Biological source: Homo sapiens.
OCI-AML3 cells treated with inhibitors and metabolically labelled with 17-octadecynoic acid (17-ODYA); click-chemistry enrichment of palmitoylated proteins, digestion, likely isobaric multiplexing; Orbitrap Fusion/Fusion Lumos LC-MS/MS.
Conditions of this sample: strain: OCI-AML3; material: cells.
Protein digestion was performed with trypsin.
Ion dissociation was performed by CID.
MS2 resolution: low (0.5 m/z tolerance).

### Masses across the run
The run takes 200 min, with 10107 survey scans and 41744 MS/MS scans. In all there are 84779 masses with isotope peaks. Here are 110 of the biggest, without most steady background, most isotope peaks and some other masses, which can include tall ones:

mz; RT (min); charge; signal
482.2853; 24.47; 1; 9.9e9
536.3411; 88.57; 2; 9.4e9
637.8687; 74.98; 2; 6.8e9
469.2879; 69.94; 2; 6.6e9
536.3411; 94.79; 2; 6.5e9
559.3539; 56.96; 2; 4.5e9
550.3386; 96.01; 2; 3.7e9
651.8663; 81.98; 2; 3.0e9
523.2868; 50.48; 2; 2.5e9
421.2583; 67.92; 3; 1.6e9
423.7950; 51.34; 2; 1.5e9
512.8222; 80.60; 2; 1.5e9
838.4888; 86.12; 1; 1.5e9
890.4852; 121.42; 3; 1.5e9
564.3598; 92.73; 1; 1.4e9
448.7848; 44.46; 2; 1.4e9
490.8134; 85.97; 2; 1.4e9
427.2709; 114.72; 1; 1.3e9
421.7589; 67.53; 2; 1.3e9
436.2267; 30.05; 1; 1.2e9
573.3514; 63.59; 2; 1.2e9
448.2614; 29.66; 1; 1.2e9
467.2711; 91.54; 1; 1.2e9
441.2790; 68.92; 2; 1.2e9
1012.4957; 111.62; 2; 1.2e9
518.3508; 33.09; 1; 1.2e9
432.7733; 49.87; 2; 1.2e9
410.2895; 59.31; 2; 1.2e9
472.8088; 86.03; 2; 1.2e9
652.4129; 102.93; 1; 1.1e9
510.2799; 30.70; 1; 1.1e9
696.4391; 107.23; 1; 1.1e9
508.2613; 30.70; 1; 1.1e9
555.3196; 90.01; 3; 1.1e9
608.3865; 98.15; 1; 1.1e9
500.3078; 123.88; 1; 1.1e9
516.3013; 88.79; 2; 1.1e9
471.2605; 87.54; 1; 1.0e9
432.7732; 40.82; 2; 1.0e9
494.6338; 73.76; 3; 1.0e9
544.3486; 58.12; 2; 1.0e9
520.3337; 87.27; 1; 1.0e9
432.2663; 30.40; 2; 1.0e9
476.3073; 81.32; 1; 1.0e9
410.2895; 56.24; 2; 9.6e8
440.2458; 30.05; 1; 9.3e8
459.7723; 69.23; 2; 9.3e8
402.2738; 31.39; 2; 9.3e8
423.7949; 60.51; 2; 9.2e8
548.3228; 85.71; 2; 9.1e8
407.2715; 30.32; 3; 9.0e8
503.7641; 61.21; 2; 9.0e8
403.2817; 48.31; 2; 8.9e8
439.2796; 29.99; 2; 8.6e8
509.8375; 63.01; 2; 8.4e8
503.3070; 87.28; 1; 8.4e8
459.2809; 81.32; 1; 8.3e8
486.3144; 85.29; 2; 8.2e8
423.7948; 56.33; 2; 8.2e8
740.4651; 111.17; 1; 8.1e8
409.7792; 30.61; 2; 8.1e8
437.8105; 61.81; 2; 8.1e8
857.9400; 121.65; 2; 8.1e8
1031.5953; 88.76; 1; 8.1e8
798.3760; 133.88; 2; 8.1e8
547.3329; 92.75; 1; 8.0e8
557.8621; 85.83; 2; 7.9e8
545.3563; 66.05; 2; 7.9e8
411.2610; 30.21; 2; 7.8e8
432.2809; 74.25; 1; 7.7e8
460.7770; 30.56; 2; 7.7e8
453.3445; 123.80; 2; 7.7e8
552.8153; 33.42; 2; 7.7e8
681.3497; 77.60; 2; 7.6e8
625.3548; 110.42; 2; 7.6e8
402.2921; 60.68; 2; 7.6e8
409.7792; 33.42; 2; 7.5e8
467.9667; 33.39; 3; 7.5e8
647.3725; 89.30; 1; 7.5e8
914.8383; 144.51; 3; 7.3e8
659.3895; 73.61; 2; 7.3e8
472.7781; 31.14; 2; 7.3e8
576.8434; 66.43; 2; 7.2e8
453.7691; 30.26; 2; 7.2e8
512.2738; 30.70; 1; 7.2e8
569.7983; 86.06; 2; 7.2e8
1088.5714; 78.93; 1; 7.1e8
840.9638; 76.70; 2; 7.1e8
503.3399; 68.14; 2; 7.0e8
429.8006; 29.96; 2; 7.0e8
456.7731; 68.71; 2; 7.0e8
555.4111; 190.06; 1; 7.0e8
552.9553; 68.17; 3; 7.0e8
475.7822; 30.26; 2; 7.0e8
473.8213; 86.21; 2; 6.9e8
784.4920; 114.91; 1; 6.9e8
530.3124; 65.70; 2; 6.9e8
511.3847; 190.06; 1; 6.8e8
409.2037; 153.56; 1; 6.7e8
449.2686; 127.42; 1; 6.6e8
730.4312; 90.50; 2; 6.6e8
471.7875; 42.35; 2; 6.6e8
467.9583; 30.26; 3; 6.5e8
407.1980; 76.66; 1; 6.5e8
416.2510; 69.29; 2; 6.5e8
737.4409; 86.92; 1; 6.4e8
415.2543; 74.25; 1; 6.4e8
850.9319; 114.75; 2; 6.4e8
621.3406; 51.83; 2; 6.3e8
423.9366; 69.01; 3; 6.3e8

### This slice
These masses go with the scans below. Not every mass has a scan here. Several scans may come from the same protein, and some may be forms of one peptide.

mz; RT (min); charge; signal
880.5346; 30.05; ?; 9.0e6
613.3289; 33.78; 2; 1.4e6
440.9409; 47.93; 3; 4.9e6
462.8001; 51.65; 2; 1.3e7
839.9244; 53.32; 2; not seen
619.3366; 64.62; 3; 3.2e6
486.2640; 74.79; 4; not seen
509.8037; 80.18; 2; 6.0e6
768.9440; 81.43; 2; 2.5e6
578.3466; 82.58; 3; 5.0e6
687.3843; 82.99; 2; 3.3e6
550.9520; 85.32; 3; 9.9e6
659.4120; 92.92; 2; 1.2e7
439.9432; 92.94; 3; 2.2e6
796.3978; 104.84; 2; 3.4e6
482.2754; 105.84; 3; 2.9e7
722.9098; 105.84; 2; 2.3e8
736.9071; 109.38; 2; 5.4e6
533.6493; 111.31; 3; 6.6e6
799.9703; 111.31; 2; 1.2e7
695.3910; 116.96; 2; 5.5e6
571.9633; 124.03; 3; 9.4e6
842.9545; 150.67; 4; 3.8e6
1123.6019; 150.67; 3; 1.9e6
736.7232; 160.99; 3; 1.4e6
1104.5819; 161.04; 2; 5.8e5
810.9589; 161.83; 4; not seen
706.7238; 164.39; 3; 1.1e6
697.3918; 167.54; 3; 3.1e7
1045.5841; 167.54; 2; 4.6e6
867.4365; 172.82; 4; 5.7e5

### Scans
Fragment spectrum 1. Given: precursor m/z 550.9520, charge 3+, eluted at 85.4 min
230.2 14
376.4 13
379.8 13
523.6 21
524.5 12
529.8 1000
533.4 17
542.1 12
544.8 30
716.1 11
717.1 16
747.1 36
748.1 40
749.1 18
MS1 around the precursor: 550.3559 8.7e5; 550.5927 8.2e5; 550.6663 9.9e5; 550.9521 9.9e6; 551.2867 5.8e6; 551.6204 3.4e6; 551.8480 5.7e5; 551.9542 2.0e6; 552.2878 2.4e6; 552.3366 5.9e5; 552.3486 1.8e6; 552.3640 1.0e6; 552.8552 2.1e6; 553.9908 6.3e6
ID: (tmt)-DREMFGYM(ox)K(tmt) [moderate, 70%]; alternatively (tmt)-DREM(ox)FGYMK(tmt) [very low, 20%]
These differ only in where the modification sits.
What each peak is under the best match: no ion series assigned

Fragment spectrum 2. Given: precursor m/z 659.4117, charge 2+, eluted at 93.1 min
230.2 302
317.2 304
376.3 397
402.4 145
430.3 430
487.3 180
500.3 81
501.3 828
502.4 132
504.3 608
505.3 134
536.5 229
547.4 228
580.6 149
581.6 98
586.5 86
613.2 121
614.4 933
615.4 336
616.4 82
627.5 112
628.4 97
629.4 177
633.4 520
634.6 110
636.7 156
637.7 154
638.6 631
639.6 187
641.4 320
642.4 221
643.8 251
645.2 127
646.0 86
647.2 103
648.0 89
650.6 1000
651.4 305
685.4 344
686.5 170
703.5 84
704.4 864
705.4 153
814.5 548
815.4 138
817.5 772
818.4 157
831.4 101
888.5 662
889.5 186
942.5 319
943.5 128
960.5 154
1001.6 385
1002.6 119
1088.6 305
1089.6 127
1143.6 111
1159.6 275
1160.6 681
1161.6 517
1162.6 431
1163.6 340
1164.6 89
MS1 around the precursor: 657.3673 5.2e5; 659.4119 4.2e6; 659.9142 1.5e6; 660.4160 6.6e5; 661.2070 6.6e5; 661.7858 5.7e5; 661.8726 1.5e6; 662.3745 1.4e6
ID: (tmt)-SLALAEQK(tmt) [very high, 99%]
What each peak is:
376.3 y1
504.3 y2
633.4 y3
704.4 y4
817.5 y5
888.5 y6
1001.6 y7
317.2 b1
430.3 b2
501.3 b3
614.4 b4
685.4 b5
814.5 b6
942.5 b7
487.3 y2-NH3
402.4 a2
650.6 parent-H2O^2+
502.4 b3 M+1
505.3 y2 M+1
615.4 b4 M+1
634.6 y3 M+1
686.5 b5 M+1
705.4 y4 M+1
815.4 b6 M+1
818.4 y5 M+1
889.5 y6 M+1
943.5 b7 M+1
1002.6 y7 M+1

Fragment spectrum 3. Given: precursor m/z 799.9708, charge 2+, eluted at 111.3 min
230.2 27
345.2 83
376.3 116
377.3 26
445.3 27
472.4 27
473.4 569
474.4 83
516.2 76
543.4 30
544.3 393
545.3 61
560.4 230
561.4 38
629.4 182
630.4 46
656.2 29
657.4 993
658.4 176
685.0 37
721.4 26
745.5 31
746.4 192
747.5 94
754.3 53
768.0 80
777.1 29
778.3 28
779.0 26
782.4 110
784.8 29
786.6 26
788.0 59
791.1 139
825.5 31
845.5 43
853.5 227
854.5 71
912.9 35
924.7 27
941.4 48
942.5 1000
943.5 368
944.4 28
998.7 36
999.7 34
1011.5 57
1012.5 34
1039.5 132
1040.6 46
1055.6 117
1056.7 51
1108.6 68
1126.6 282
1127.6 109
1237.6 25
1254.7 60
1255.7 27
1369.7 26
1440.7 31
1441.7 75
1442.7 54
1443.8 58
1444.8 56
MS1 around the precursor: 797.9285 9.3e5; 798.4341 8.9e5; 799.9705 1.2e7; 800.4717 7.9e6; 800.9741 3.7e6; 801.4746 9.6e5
ID: (tmt)-DQALPVWSPK(tmt) [very high, 99%]
What each peak is:
376.3 y1
473.4 y2
560.4 y3
746.4 y4
845.5 y5
942.5 y6
1055.6 y7
1254.7 y9
345.2 b1
544.3 b3
657.4 b4
754.3 b5
853.5 b6
1039.5 b7
1126.6 b8
543.4 y3-NH3
924.7 y6-H2O
1237.6 y9-NH3
445.3 a2
516.2 a3
629.4 a4
825.5 a6
1011.5 a7
791.1 parent-H2O^2+
377.3 y1 M+1
474.4 y2 M+1
545.3 b3 M+1
561.4 y3 M+1
658.4 b4 M+1
747.5 y4 M+1
854.5 b6 M+1
943.5 y6 M+1
1040.6 b7 M+1
1056.7 y7 M+1
1127.6 b8 M+1
1255.7 y9 M+1

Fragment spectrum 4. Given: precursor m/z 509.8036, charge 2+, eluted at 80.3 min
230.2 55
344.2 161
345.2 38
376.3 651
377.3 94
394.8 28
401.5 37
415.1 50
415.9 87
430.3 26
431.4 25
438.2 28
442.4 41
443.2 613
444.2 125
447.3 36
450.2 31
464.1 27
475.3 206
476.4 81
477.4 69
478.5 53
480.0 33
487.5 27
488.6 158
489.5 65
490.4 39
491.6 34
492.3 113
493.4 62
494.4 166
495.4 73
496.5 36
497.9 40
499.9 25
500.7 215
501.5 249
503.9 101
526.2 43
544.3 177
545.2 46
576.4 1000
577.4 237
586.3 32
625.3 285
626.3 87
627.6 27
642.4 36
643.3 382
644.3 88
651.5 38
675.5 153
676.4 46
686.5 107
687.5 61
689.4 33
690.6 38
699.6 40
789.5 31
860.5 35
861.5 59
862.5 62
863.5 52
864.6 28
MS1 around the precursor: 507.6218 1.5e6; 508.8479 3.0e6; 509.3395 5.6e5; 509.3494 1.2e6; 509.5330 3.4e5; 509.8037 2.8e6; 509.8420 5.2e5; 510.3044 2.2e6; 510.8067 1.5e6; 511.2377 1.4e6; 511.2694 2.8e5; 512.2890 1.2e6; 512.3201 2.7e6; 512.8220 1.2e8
ID: DDLVTVK(tmt) [very high, 99%]
What each peak is:
376.3 y1
475.3 y2
576.4 y3
675.5 y4
394.8 y5^2+
344.2 b3
443.2 b4
544.3 b5
643.3 b6
526.2 b5-H2O
625.3 b6-H2O
500.7 parent-H2O^2+
377.3 y1 M+1
444.2 b4 M+1
476.4 y2 M+1
545.2 b5 M+1
577.4 y3 M+1
626.3 b6-H2O M+1
644.3 b6 M+1
676.4 y4 M+1

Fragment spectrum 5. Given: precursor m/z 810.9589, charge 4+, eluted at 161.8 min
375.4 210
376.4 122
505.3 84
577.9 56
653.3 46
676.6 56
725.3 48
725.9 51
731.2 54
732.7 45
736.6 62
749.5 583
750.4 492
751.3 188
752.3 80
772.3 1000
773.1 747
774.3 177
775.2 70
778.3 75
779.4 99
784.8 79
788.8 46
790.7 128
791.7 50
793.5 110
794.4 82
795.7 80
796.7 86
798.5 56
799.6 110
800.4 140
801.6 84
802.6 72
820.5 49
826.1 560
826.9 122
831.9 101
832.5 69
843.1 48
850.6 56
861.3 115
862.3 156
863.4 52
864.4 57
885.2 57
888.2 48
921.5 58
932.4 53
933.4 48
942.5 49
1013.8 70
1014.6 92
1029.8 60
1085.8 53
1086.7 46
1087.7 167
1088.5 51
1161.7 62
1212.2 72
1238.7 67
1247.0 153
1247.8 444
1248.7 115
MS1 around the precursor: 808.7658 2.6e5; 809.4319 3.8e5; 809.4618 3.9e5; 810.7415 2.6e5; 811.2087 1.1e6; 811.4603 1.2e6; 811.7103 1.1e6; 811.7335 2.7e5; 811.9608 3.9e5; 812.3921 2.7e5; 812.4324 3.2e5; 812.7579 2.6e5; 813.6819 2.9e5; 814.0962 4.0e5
ID: (tmt)-VLSVDESIIK(tmt)PEQEFFTAPFEK(tmt) [very high, 99%]
What each peak is:
505.3 y2
749.5 y4
375.4 y4^2+
921.5 y6
790.7 y16^3+
772.3 b10^2+
885.2 b12^2+
1013.8 b14^2+
1247.0 b18^2+

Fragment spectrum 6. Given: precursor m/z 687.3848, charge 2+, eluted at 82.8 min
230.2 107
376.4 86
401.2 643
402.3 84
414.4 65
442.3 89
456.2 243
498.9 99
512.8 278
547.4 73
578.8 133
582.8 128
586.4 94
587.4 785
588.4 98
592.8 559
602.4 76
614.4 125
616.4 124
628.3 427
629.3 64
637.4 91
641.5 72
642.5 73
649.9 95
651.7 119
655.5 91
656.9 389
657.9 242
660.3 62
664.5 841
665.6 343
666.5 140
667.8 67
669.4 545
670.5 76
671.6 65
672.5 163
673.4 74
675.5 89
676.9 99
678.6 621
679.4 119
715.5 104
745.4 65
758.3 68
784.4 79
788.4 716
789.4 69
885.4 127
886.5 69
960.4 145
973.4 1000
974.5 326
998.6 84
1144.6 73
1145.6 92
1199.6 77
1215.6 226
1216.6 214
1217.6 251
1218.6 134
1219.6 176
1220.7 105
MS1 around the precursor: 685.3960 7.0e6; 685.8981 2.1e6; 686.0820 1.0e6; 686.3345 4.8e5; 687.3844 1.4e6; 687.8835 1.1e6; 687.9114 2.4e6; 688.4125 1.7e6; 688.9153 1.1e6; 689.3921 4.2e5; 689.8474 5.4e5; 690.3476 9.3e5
ID: (tmt)-ELDISNNAIR [low, 40%]; alternatively another sequence or form [low, 60%]
What each peak is:
1199.6 b9
456.2 y4-NH3
885.4 y8-NH3
672.5 a4
587.4 y5 or b3
998.6 b7-NH3 or y9-NH3
678.6 parent-H2O^2+
886.5 y8-NH3 M+1

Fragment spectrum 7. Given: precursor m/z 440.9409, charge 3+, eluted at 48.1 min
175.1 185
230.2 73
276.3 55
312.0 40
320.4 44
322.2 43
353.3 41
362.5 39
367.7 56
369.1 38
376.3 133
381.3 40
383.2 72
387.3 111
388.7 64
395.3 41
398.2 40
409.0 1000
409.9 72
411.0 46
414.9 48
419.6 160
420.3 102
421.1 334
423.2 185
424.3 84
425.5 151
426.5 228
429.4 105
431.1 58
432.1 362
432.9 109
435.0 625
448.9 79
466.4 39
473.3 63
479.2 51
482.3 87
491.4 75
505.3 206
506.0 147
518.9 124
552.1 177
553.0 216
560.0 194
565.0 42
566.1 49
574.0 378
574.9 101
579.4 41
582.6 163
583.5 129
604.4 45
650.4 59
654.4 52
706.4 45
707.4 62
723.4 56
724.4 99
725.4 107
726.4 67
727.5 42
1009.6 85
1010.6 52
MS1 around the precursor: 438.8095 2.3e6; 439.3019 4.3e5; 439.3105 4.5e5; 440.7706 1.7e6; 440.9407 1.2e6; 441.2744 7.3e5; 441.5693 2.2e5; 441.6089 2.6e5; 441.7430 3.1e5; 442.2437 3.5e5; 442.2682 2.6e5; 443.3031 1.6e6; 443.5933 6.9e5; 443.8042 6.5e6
ID: (tmt)-RPIATAGLHR [very high, 99%]
What each peak is:
175.1 y1
482.3 y4
654.4 y6
725.4 y7
419.6 y8^2+
448.9 b7^2+
1009.6 b8
505.3 b8^2+
574.0 b9^2+
579.4 b3-NH3
650.4 b4-NH3
435.0 parent-H2O^3+
1010.6 b8 M+1

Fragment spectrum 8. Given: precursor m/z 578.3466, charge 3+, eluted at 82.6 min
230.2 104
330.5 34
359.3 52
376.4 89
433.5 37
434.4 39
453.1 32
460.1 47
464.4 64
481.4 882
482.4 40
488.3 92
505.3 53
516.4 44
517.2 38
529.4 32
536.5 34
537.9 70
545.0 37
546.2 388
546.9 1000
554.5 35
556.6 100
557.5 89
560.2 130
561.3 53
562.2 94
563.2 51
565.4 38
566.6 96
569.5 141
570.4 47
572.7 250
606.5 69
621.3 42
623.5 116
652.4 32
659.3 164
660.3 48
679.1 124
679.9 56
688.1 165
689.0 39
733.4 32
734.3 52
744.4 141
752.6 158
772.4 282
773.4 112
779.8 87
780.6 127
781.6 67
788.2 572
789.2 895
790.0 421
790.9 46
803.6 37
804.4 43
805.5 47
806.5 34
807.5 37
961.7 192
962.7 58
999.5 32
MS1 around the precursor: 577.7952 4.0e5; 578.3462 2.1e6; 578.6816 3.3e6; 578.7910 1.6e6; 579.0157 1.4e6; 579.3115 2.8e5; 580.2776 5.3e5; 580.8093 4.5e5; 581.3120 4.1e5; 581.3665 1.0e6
ID: (tmt)-EENGIPMK(tmt)K(tmt) [very high, 99%]
What each peak is:
376.4 y1
733.4 y2
961.7 y4
481.4 y4^2+
537.9 y5^2+
566.6 y6^2+
623.5 y7^2+
688.1 y8^2+
488.3 b2
659.3 b4
772.4 b5
679.1 y8-H2O^2+ or b8^2+
572.7 parent-H2O^3+
660.3 b4 M+1
773.4 b5 M+1
962.7 y4 M+1

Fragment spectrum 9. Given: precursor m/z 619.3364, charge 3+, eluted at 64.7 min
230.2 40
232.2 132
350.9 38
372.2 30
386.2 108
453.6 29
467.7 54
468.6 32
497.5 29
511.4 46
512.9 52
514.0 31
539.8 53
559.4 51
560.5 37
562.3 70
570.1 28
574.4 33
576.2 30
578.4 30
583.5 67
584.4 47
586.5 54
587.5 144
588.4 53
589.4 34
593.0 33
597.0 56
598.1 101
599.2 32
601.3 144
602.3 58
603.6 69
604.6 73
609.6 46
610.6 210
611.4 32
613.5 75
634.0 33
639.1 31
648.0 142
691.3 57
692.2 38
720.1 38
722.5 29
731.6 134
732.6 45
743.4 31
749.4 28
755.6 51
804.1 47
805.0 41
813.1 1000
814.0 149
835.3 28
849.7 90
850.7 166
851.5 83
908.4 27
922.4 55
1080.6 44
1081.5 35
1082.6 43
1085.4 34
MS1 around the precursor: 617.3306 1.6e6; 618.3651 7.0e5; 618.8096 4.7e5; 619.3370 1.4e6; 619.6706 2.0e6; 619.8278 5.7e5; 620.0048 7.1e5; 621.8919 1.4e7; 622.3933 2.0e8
ID: (tmt)-K(tmt)LAYSGSESGADGR [very high, 99%]
What each peak is:
232.2 y2
562.3 y6
691.3 y7
835.3 y9
922.4 y10
1085.4 y11
587.5 b1
386.2 b3^2+
583.5 b7^2+
648.0 b8^2+
720.1 b10^2+
755.6 b11^2+
813.1 b12^2+
559.4 a1
588.4 b1 M+1

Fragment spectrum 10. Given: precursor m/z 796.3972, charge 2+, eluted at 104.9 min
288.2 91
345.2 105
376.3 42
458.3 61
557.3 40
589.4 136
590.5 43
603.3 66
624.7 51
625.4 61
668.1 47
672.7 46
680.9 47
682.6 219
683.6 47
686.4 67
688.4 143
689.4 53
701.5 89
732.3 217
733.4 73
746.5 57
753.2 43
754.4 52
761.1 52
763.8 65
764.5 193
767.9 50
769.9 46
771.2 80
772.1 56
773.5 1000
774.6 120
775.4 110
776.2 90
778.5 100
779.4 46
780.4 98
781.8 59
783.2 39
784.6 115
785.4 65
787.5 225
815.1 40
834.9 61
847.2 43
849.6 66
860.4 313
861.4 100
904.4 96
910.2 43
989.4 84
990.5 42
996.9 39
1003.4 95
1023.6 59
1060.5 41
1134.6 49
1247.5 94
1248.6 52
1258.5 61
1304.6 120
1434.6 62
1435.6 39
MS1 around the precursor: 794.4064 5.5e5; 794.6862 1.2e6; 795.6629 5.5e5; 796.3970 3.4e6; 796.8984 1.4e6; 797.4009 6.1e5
ID: (tmt)-DLMVGDEAS(fo)ELR [high, 85%]; alternatively another sequence or form [very low, 15%]
What each peak is:
288.2 y2
603.3 y5
732.3 y6
904.4 y8
1003.4 y9
1134.6 y10
1247.5 y11
345.2 b1
458.3 b2
589.4 b3
688.4 b4
860.4 b6
989.4 b7
1060.5 b8
1304.6 b10
787.5 parent-H2O^2+
590.5 b3 M+1
689.4 b4 M+1
733.4 y6 M+1
861.4 b6 M+1
990.5 b7 M+1
1248.6 y11 M+1

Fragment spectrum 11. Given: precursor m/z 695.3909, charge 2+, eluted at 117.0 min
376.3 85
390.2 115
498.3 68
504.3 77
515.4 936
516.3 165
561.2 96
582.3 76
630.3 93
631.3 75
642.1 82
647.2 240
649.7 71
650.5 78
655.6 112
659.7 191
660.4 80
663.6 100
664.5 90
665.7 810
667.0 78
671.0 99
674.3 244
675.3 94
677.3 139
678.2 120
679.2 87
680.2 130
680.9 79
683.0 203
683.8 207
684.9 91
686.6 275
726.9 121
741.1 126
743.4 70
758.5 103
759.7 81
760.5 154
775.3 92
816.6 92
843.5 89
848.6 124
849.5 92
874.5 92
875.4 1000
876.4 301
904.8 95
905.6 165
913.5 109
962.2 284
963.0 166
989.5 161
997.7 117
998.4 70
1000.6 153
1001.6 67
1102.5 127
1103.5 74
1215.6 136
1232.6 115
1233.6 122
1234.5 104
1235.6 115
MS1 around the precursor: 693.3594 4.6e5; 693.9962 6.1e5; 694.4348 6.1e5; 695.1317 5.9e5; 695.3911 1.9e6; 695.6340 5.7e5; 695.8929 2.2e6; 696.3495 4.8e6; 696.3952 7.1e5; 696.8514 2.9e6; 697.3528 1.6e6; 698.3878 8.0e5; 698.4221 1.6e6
ID: (tmt)-C(cam)SGLIDNLIR [very high, 99%]
What each peak is:
515.4 y4
630.3 y5
743.4 y6
913.5 y8
1000.6 y9
390.2 b1
647.2 b4
760.5 b5
875.4 b6
989.5 b7
1102.5 b8
1215.6 b9
498.3 y4-NH3
686.6 parent-H2O^2+
876.4 b6 M+1
1001.6 y9 M+1
1103.5 b8 M+1

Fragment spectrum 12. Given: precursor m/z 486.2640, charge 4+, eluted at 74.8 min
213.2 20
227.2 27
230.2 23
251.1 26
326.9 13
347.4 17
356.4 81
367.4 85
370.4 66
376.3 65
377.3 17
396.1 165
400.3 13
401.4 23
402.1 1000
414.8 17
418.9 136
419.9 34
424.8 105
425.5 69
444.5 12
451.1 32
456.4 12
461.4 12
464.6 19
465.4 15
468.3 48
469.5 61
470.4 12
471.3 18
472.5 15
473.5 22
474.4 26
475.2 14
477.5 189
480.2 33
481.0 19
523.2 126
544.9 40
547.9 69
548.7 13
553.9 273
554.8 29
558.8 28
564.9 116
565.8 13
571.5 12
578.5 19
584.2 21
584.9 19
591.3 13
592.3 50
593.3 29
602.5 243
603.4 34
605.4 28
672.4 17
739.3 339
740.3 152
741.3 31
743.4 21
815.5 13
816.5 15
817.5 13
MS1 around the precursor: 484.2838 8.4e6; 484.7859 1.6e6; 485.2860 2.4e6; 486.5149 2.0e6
ID: LHPEDFPEEDK(tmt)K(tmt) [very high, 99%]
What each peak is:
376.3 y1
367.4 y2^2+
424.8 y3^2+
553.9 y5^2+
602.5 y6^2+
402.1 y6^3+
564.9 y10^3+
251.1 b2
477.5 b4
592.3 b5
739.3 b6
370.4 b6^2+
418.9 b7^2+
547.9 b9^2+
605.4 b10^2+
523.2 b11^3+
396.1 y6-H2O^3+
377.3 y1 M+1
740.3 b6 M+1

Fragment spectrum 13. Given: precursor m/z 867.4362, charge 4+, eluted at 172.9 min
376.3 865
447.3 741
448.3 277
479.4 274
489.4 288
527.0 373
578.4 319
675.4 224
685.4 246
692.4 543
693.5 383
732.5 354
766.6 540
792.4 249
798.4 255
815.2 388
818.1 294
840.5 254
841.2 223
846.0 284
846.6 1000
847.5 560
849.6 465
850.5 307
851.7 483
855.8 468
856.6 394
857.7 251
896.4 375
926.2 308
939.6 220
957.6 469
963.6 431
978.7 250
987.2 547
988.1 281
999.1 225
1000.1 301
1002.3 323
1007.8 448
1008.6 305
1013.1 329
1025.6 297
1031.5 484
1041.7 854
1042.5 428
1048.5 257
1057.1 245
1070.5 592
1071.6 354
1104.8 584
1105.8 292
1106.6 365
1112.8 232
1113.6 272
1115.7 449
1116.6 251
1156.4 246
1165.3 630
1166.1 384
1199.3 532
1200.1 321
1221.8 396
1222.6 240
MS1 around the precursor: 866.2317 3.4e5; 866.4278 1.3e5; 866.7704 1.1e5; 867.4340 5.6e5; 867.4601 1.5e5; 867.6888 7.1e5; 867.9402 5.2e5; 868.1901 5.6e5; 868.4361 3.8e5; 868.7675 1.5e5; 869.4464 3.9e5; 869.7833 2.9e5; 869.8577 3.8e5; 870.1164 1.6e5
ID: (tmt)-LDLNGNTLGEEGC(cam)EQLQEVLEGFNMAK(tmt) [very high, 99%]
What each peak is:
376.3 y1
447.3 y2
578.4 y3
692.4 y4
896.4 y6
1025.6 y7
1013.1 y15^2+
1041.7 y16^2+
1199.3 y19^2+
685.4 b4
957.6 b7
479.4 b7^2+
987.2 b16^2+
1115.7 b18^2+
1165.3 b19^2+
1221.8 b20^2+
675.4 y4-NH3
939.6 b7-H2O
448.3 y2 M+1

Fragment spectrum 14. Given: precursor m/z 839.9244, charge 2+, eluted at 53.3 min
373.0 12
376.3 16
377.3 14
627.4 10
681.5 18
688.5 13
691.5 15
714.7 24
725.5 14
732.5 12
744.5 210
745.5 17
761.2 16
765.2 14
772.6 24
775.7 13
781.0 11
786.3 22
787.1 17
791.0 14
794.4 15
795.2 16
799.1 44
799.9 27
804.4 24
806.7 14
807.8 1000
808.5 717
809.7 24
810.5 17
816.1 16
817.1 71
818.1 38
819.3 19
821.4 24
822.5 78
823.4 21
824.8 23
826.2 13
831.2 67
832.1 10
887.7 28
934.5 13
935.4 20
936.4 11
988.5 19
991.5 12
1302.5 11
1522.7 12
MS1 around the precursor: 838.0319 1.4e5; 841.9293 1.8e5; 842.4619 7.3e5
ID: (tmt)-M(ox)NAEQQLQSTQR [high, 90%]
What each peak is:
831.2 parent-H2O^2+

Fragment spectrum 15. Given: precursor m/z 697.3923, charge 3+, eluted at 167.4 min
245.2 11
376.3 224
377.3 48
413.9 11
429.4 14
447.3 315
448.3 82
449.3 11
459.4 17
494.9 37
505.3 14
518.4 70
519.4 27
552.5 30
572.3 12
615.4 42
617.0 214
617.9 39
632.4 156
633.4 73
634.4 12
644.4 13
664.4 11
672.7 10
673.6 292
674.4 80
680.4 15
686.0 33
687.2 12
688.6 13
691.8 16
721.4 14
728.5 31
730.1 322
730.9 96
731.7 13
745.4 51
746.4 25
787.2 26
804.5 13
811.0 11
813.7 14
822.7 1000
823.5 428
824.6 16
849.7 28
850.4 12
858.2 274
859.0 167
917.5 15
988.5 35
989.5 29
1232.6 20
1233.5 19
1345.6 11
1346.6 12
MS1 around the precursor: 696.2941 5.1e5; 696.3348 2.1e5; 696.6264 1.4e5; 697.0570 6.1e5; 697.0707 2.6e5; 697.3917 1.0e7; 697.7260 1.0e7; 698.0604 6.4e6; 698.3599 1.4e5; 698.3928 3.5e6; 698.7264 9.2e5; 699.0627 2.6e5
ID: (tmt)-TIAEC(cam)LADELINAAK(tmt) [very high, 99%]
What each peak is:
376.3 y1
447.3 y2
518.4 y3
632.4 y4
745.4 y5
988.5 b7
1232.6 b9
617.0 b9^2+
673.6 b10^2+
730.1 b11^2+
787.2 b12^2+
822.7 b13^2+
858.2 b14^2+
615.4 y4-NH3
728.5 y5-NH3
377.3 y1 M+1
448.3 y2 M+1
519.4 y3 M+1
633.4 y4 M+1
746.4 y5 M+1
1233.5 b9 M+1

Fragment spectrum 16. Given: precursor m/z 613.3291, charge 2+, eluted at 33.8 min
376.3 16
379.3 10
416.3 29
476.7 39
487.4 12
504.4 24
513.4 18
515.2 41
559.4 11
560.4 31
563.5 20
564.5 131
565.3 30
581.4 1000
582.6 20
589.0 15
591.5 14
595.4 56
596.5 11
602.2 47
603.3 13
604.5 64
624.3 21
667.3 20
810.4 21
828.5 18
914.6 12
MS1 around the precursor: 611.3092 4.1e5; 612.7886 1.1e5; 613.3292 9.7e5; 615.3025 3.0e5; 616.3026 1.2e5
ID: (tmt)-ADADTM(ox)K(tmt) [high, 90%]
What each peak is:
376.3 y1
624.3 y3
810.4 y5
416.3 b2
602.2 b4
604.5 parent-H2O^2+
603.3 b4 M+1

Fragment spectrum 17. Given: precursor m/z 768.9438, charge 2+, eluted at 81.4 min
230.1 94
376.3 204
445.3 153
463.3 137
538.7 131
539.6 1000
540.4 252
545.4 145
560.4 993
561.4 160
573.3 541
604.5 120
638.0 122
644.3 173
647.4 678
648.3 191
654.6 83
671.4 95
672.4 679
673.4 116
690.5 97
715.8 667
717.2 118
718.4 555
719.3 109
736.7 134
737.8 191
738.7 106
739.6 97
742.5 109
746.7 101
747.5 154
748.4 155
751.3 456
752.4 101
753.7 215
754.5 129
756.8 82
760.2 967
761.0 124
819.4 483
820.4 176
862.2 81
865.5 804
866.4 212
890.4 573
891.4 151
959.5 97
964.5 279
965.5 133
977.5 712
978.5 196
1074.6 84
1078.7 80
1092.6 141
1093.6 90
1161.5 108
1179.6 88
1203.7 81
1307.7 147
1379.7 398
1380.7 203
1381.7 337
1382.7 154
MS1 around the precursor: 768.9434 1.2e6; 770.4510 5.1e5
ID: (tmt)-SQQVFASPSK(tmt) [very high, 99%]
What each peak is:
376.3 y1
463.3 y2
560.4 y3
647.4 y4
718.4 y5
865.5 y6
964.5 y7
1092.6 y8
573.3 b3
672.4 b4
819.4 b5
890.4 b6
977.5 b7
1074.6 b8
1161.5 b9
1203.7 y9-NH3
959.5 b7-H2O
545.4 a3
644.3 a4
445.3 b2 or y2-H2O
760.2 parent-H2O^2+
561.4 y3 M+1
648.3 y4 M+1
673.4 b4 M+1
719.3 y5 M+1
820.4 b5 M+1
866.4 y6 M+1
891.4 b6 M+1
965.5 y7 M+1
978.5 b7 M+1
1093.6 y8 M+1

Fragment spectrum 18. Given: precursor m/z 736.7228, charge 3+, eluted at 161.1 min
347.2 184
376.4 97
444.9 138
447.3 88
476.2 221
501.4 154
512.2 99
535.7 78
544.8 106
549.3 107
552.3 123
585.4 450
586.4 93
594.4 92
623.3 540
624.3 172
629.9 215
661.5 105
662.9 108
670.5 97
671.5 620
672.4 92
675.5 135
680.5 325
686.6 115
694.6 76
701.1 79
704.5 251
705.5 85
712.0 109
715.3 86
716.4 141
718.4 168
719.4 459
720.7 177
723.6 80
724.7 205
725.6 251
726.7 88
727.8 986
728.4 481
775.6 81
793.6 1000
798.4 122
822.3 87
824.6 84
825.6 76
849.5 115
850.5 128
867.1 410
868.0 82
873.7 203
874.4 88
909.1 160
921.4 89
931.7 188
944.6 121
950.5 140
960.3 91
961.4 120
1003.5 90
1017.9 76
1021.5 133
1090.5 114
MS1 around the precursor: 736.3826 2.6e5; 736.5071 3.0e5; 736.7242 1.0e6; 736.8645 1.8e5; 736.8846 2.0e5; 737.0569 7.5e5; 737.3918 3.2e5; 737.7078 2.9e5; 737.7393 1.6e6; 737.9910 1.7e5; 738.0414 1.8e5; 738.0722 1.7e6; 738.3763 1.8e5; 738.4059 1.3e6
ID: (tmt)-GFDPNQLSVATLLFEGDR [very high, 99%]
What each peak is:
347.2 y3
476.2 y4
623.3 y5
849.5 y7
950.5 y8
1021.5 y9
961.4 y17^2+
549.3 b3
594.4 b9^2+
629.9 b10^2+
680.5 b11^2+
793.6 b13^2+
867.1 b14^2+
931.7 b15^2+
960.3 b16^2+
1017.9 b17^2+
718.4 y6-H2O
719.4 y6-NH3
585.4 b9-H2O^2+
671.5 b11-H2O^2+
727.8 b12-H2O^2+
624.3 y5 M+1

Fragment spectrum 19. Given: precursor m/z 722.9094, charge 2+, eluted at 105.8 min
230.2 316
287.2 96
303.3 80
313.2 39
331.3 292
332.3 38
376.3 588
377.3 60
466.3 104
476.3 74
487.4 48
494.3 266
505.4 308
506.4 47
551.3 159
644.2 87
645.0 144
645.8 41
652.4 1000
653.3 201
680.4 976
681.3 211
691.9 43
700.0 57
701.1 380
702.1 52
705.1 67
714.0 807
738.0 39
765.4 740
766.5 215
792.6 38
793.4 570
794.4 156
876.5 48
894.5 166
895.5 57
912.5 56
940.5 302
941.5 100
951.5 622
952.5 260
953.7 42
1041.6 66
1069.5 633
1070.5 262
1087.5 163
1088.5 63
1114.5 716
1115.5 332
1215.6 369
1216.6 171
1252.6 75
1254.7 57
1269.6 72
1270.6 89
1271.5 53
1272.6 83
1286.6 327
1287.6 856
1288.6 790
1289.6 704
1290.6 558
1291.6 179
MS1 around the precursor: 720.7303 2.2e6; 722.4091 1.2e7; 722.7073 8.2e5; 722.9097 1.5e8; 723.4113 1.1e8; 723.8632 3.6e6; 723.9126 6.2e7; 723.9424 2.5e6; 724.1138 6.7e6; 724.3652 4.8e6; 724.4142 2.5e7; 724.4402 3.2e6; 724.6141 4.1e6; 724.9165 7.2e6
ID: (tmt)-TYGEIFEK(tmt) [very high, 99%]
What each peak is:
376.3 y1
505.4 y2
652.4 y3
765.4 y4
894.5 y5
951.5 y6
1114.5 y7
331.3 b1
494.3 b2
551.3 b3
680.4 b4
793.4 b5
940.5 b6
1069.5 b7
487.4 y2-H2O
876.5 y5-H2O
303.3 a1
466.3 a2
912.5 a6
1041.6 a7
714.0 parent-H2O^2+
377.3 y1 M+1
506.4 y2 M+1
653.3 y3 M+1
681.3 b4 M+1
766.5 y4 M+1
794.4 b5 M+1
895.5 y5 M+1
941.5 b6 M+1
952.5 y6 M+1
1070.5 b7 M+1
1115.5 y7 M+1

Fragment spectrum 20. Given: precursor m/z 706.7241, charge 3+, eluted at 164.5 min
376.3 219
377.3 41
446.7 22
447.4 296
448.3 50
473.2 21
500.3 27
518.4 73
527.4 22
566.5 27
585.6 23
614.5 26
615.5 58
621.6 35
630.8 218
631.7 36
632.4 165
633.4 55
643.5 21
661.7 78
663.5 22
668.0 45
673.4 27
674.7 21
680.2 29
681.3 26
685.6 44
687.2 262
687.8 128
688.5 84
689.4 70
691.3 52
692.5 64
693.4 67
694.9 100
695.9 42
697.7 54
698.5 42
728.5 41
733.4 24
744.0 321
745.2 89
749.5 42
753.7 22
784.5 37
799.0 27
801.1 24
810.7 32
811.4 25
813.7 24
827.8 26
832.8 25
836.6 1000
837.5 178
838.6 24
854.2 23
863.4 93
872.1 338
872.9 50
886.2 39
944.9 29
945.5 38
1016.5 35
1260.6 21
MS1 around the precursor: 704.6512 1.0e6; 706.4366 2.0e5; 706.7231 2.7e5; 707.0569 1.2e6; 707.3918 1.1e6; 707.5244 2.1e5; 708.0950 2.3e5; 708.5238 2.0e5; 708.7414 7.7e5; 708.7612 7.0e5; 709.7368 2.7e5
Relative to scan 15, this peptide measures about 28.00 Da heavier. Recurring here: scan 15's y1, y2, y3 and y4. Moved by the same mass, divided by the ion's charge: that scan's b7 to 1016.5, b9 to 1260.6, b9^2+ to 630.8, b10^2+ to 687.2, b11^2+ to 744.0.
ID: (tmt)-T(fo)IAEC(cam)LADELINAAK(tmt) [high, 85%]; alternatively another sequence or form [very low, 15%]
What each peak is:
376.3 y1
447.4 y2
518.4 y3
632.4 y4
945.5 b6
1016.5 b7
1260.6 b9
630.8 b9^2+
687.2 b10^2+
744.0 b11^2+
836.6 b13^2+
872.1 b14^2+
728.5 y5-NH3
377.3 y1 M+1
448.3 y2 M+1
633.4 y4 M+1

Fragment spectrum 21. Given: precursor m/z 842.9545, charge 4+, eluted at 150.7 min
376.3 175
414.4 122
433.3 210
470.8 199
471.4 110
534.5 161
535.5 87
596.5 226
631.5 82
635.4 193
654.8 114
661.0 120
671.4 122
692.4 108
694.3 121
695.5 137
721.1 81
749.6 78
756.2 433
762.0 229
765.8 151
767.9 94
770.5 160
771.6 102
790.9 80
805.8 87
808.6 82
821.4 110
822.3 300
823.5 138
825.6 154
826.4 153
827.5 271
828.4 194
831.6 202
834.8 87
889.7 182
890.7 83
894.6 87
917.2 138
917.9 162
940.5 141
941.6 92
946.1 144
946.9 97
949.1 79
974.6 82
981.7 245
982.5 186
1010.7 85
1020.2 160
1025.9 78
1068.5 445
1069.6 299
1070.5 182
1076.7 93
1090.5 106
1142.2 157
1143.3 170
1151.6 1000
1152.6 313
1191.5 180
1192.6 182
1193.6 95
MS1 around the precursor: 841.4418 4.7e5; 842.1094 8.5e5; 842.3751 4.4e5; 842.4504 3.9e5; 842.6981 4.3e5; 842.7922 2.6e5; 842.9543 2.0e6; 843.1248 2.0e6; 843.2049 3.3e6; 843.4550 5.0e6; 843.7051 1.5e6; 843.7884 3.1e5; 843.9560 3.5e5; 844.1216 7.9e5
ID: (tmt)-AEIQVGLQPGQGEQLLASEPSWWTTGK(tmt) [very high, 99%]
What each peak is:
376.3 y1
433.3 y2
534.5 y3
635.4 y4
821.4 y5
1191.5 y8
596.5 y8^2+
917.2 y14^2+
671.4 b4
770.5 b5
827.5 b6
940.5 b7
1068.5 b8
889.7 b15^2+
946.1 b16^2+
981.7 b17^2+ or y15^2+
771.6 b5 M+1
941.6 b7 M+1
1069.6 b8 M+1

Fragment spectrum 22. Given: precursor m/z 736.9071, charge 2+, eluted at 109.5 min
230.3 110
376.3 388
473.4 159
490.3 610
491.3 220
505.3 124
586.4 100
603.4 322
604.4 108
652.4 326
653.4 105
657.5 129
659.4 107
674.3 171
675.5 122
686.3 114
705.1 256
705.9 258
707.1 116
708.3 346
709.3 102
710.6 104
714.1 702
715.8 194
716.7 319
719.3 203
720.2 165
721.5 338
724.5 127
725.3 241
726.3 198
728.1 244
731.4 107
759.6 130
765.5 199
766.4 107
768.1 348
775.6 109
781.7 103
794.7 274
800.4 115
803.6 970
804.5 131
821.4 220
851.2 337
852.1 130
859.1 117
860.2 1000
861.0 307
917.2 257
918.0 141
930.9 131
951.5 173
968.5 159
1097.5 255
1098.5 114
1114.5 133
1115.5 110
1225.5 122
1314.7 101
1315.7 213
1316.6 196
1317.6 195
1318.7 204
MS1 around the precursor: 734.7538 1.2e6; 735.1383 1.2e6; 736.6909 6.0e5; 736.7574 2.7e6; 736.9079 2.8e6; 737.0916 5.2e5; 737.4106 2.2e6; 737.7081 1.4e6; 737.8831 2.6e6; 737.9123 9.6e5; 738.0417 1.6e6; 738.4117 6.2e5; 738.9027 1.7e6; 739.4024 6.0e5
Compared with scan 19, this peptide measures about 28.00 Da heavier. The peaks in common include scan 19's y1, y2, y3, y4, y6 and y7. Shifted by that mass: that scan's b4 to 708.3, b5 to 821.4, b6 to 968.5, b7 to 1097.5.
ID: (tmt)-T(fo)YGEIFEK(tmt) [high, 90%]
What each peak is:
376.3 y1
505.3 y2
652.4 y3
765.5 y4
951.5 y6
1114.5 y7
708.3 b4
821.4 b5
968.5 b6
1097.5 b7
728.1 parent-H2O^2+
653.4 y3 M+1
709.3 b4 M+1
766.4 y4 M+1
1098.5 b7 M+1
1115.5 y7 M+1

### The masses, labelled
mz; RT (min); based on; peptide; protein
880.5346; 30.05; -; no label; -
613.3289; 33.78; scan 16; (tmt)-ADADTM(ox)K(tmt); MMP14
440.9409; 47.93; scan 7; (tmt)-RPIATAGLHR; NDUFC2 (or a close relative)
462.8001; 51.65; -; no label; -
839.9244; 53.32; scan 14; (tmt)-M(ox)NAEQQLQSTQR; TRAF3IP3
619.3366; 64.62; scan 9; (tmt)-K(tmt)LAYSGSESGADGR; KIAA0930
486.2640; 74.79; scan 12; LHPEDFPEEDK(tmt)K(tmt); NDUFC2
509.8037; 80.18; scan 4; DDLVTVK(tmt); DLST
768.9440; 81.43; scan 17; (tmt)-SQQVFASPSK(tmt); KIAA0930
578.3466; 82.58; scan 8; (tmt)-EENGIPMK(tmt)K(tmt); PPA2
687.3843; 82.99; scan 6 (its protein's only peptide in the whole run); (tmt)-ELDISNNAIR (only a guess); LRRD1, if the peptide is right (rests on one peptide)
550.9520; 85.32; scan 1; (tmt)-DREMFGYM(ox)K(tmt) (site uncertain); NDUFC2 (or a close relative)
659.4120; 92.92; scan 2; (tmt)-SLALAEQK(tmt); TRAF3IP3
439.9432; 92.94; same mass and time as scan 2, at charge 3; (tmt)-SLALAEQK(tmt); TRAF3IP3
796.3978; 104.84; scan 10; (tmt)-DLMVGDEAS(fo)ELR; ACTR2
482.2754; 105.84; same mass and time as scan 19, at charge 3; (tmt)-TYGEIFEK(tmt); NDUFC2
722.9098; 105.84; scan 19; (tmt)-TYGEIFEK(tmt); NDUFC2
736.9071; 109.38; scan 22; (tmt)-T(fo)YGEIFEK(tmt); NDUFC2
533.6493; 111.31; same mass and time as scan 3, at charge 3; (tmt)-DQALPVWSPK(tmt); TRAF3IP3
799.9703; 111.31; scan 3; (tmt)-DQALPVWSPK(tmt); TRAF3IP3
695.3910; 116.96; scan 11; (tmt)-C(cam)SGLIDNLIR; NDUFC2 (or a close relative)
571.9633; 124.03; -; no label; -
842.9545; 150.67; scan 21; (tmt)-AEIQVGLQPGQGEQLLASEPSWWTTGK(tmt); ARMT1
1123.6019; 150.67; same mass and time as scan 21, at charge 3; (tmt)-AEIQVGLQPGQGEQLLASEPSWWTTGK(tmt); ARMT1
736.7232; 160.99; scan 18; (tmt)-GFDPNQLSVATLLFEGDR; AGPS
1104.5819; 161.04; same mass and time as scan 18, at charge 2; (tmt)-GFDPNQLSVATLLFEGDR; AGPS
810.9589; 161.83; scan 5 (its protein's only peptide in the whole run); (tmt)-VLSVDESIIK(tmt)PEQEFFTAPFEK(tmt); ANO6 (rests on one peptide)
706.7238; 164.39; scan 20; (tmt)-T(fo)IAEC(cam)LADELINAAK(tmt); RPS5
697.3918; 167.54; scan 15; (tmt)-TIAEC(cam)LADELINAAK(tmt); RPS5
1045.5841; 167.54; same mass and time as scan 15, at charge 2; (tmt)-TIAEC(cam)LADELINAAK(tmt); RPS5
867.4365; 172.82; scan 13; (tmt)-LDLNGNTLGEEGC(cam)EQLQEVLEGFNMAK(tmt); RANGAP1

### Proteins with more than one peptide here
- Scans 1, 7, 11, 12, 19 and 22: 5 peptides of NADH dehydrogenase [ubiquinone] 1 subunit C2 (NDUFC2, O95298). These scans cover residues 39-48, 50-59 and 86-114 of its 119 residues. 3 of the peptides could also come from a close relative.
- Scans 2, 3 and 14: 3 peptides of TRAF3-interacting JNK-activating modulator (TRAF3IP3, Q9Y228). These scans cover residues 295-314 and 438-447 of its 551 residues.
- Scans 9 and 17: 2 peptides of Uncharacterized protein KIAA0930 (KIAA0930, Q6ICG6). These scans cover residues 58-71 and 137-146 of its 404 residues.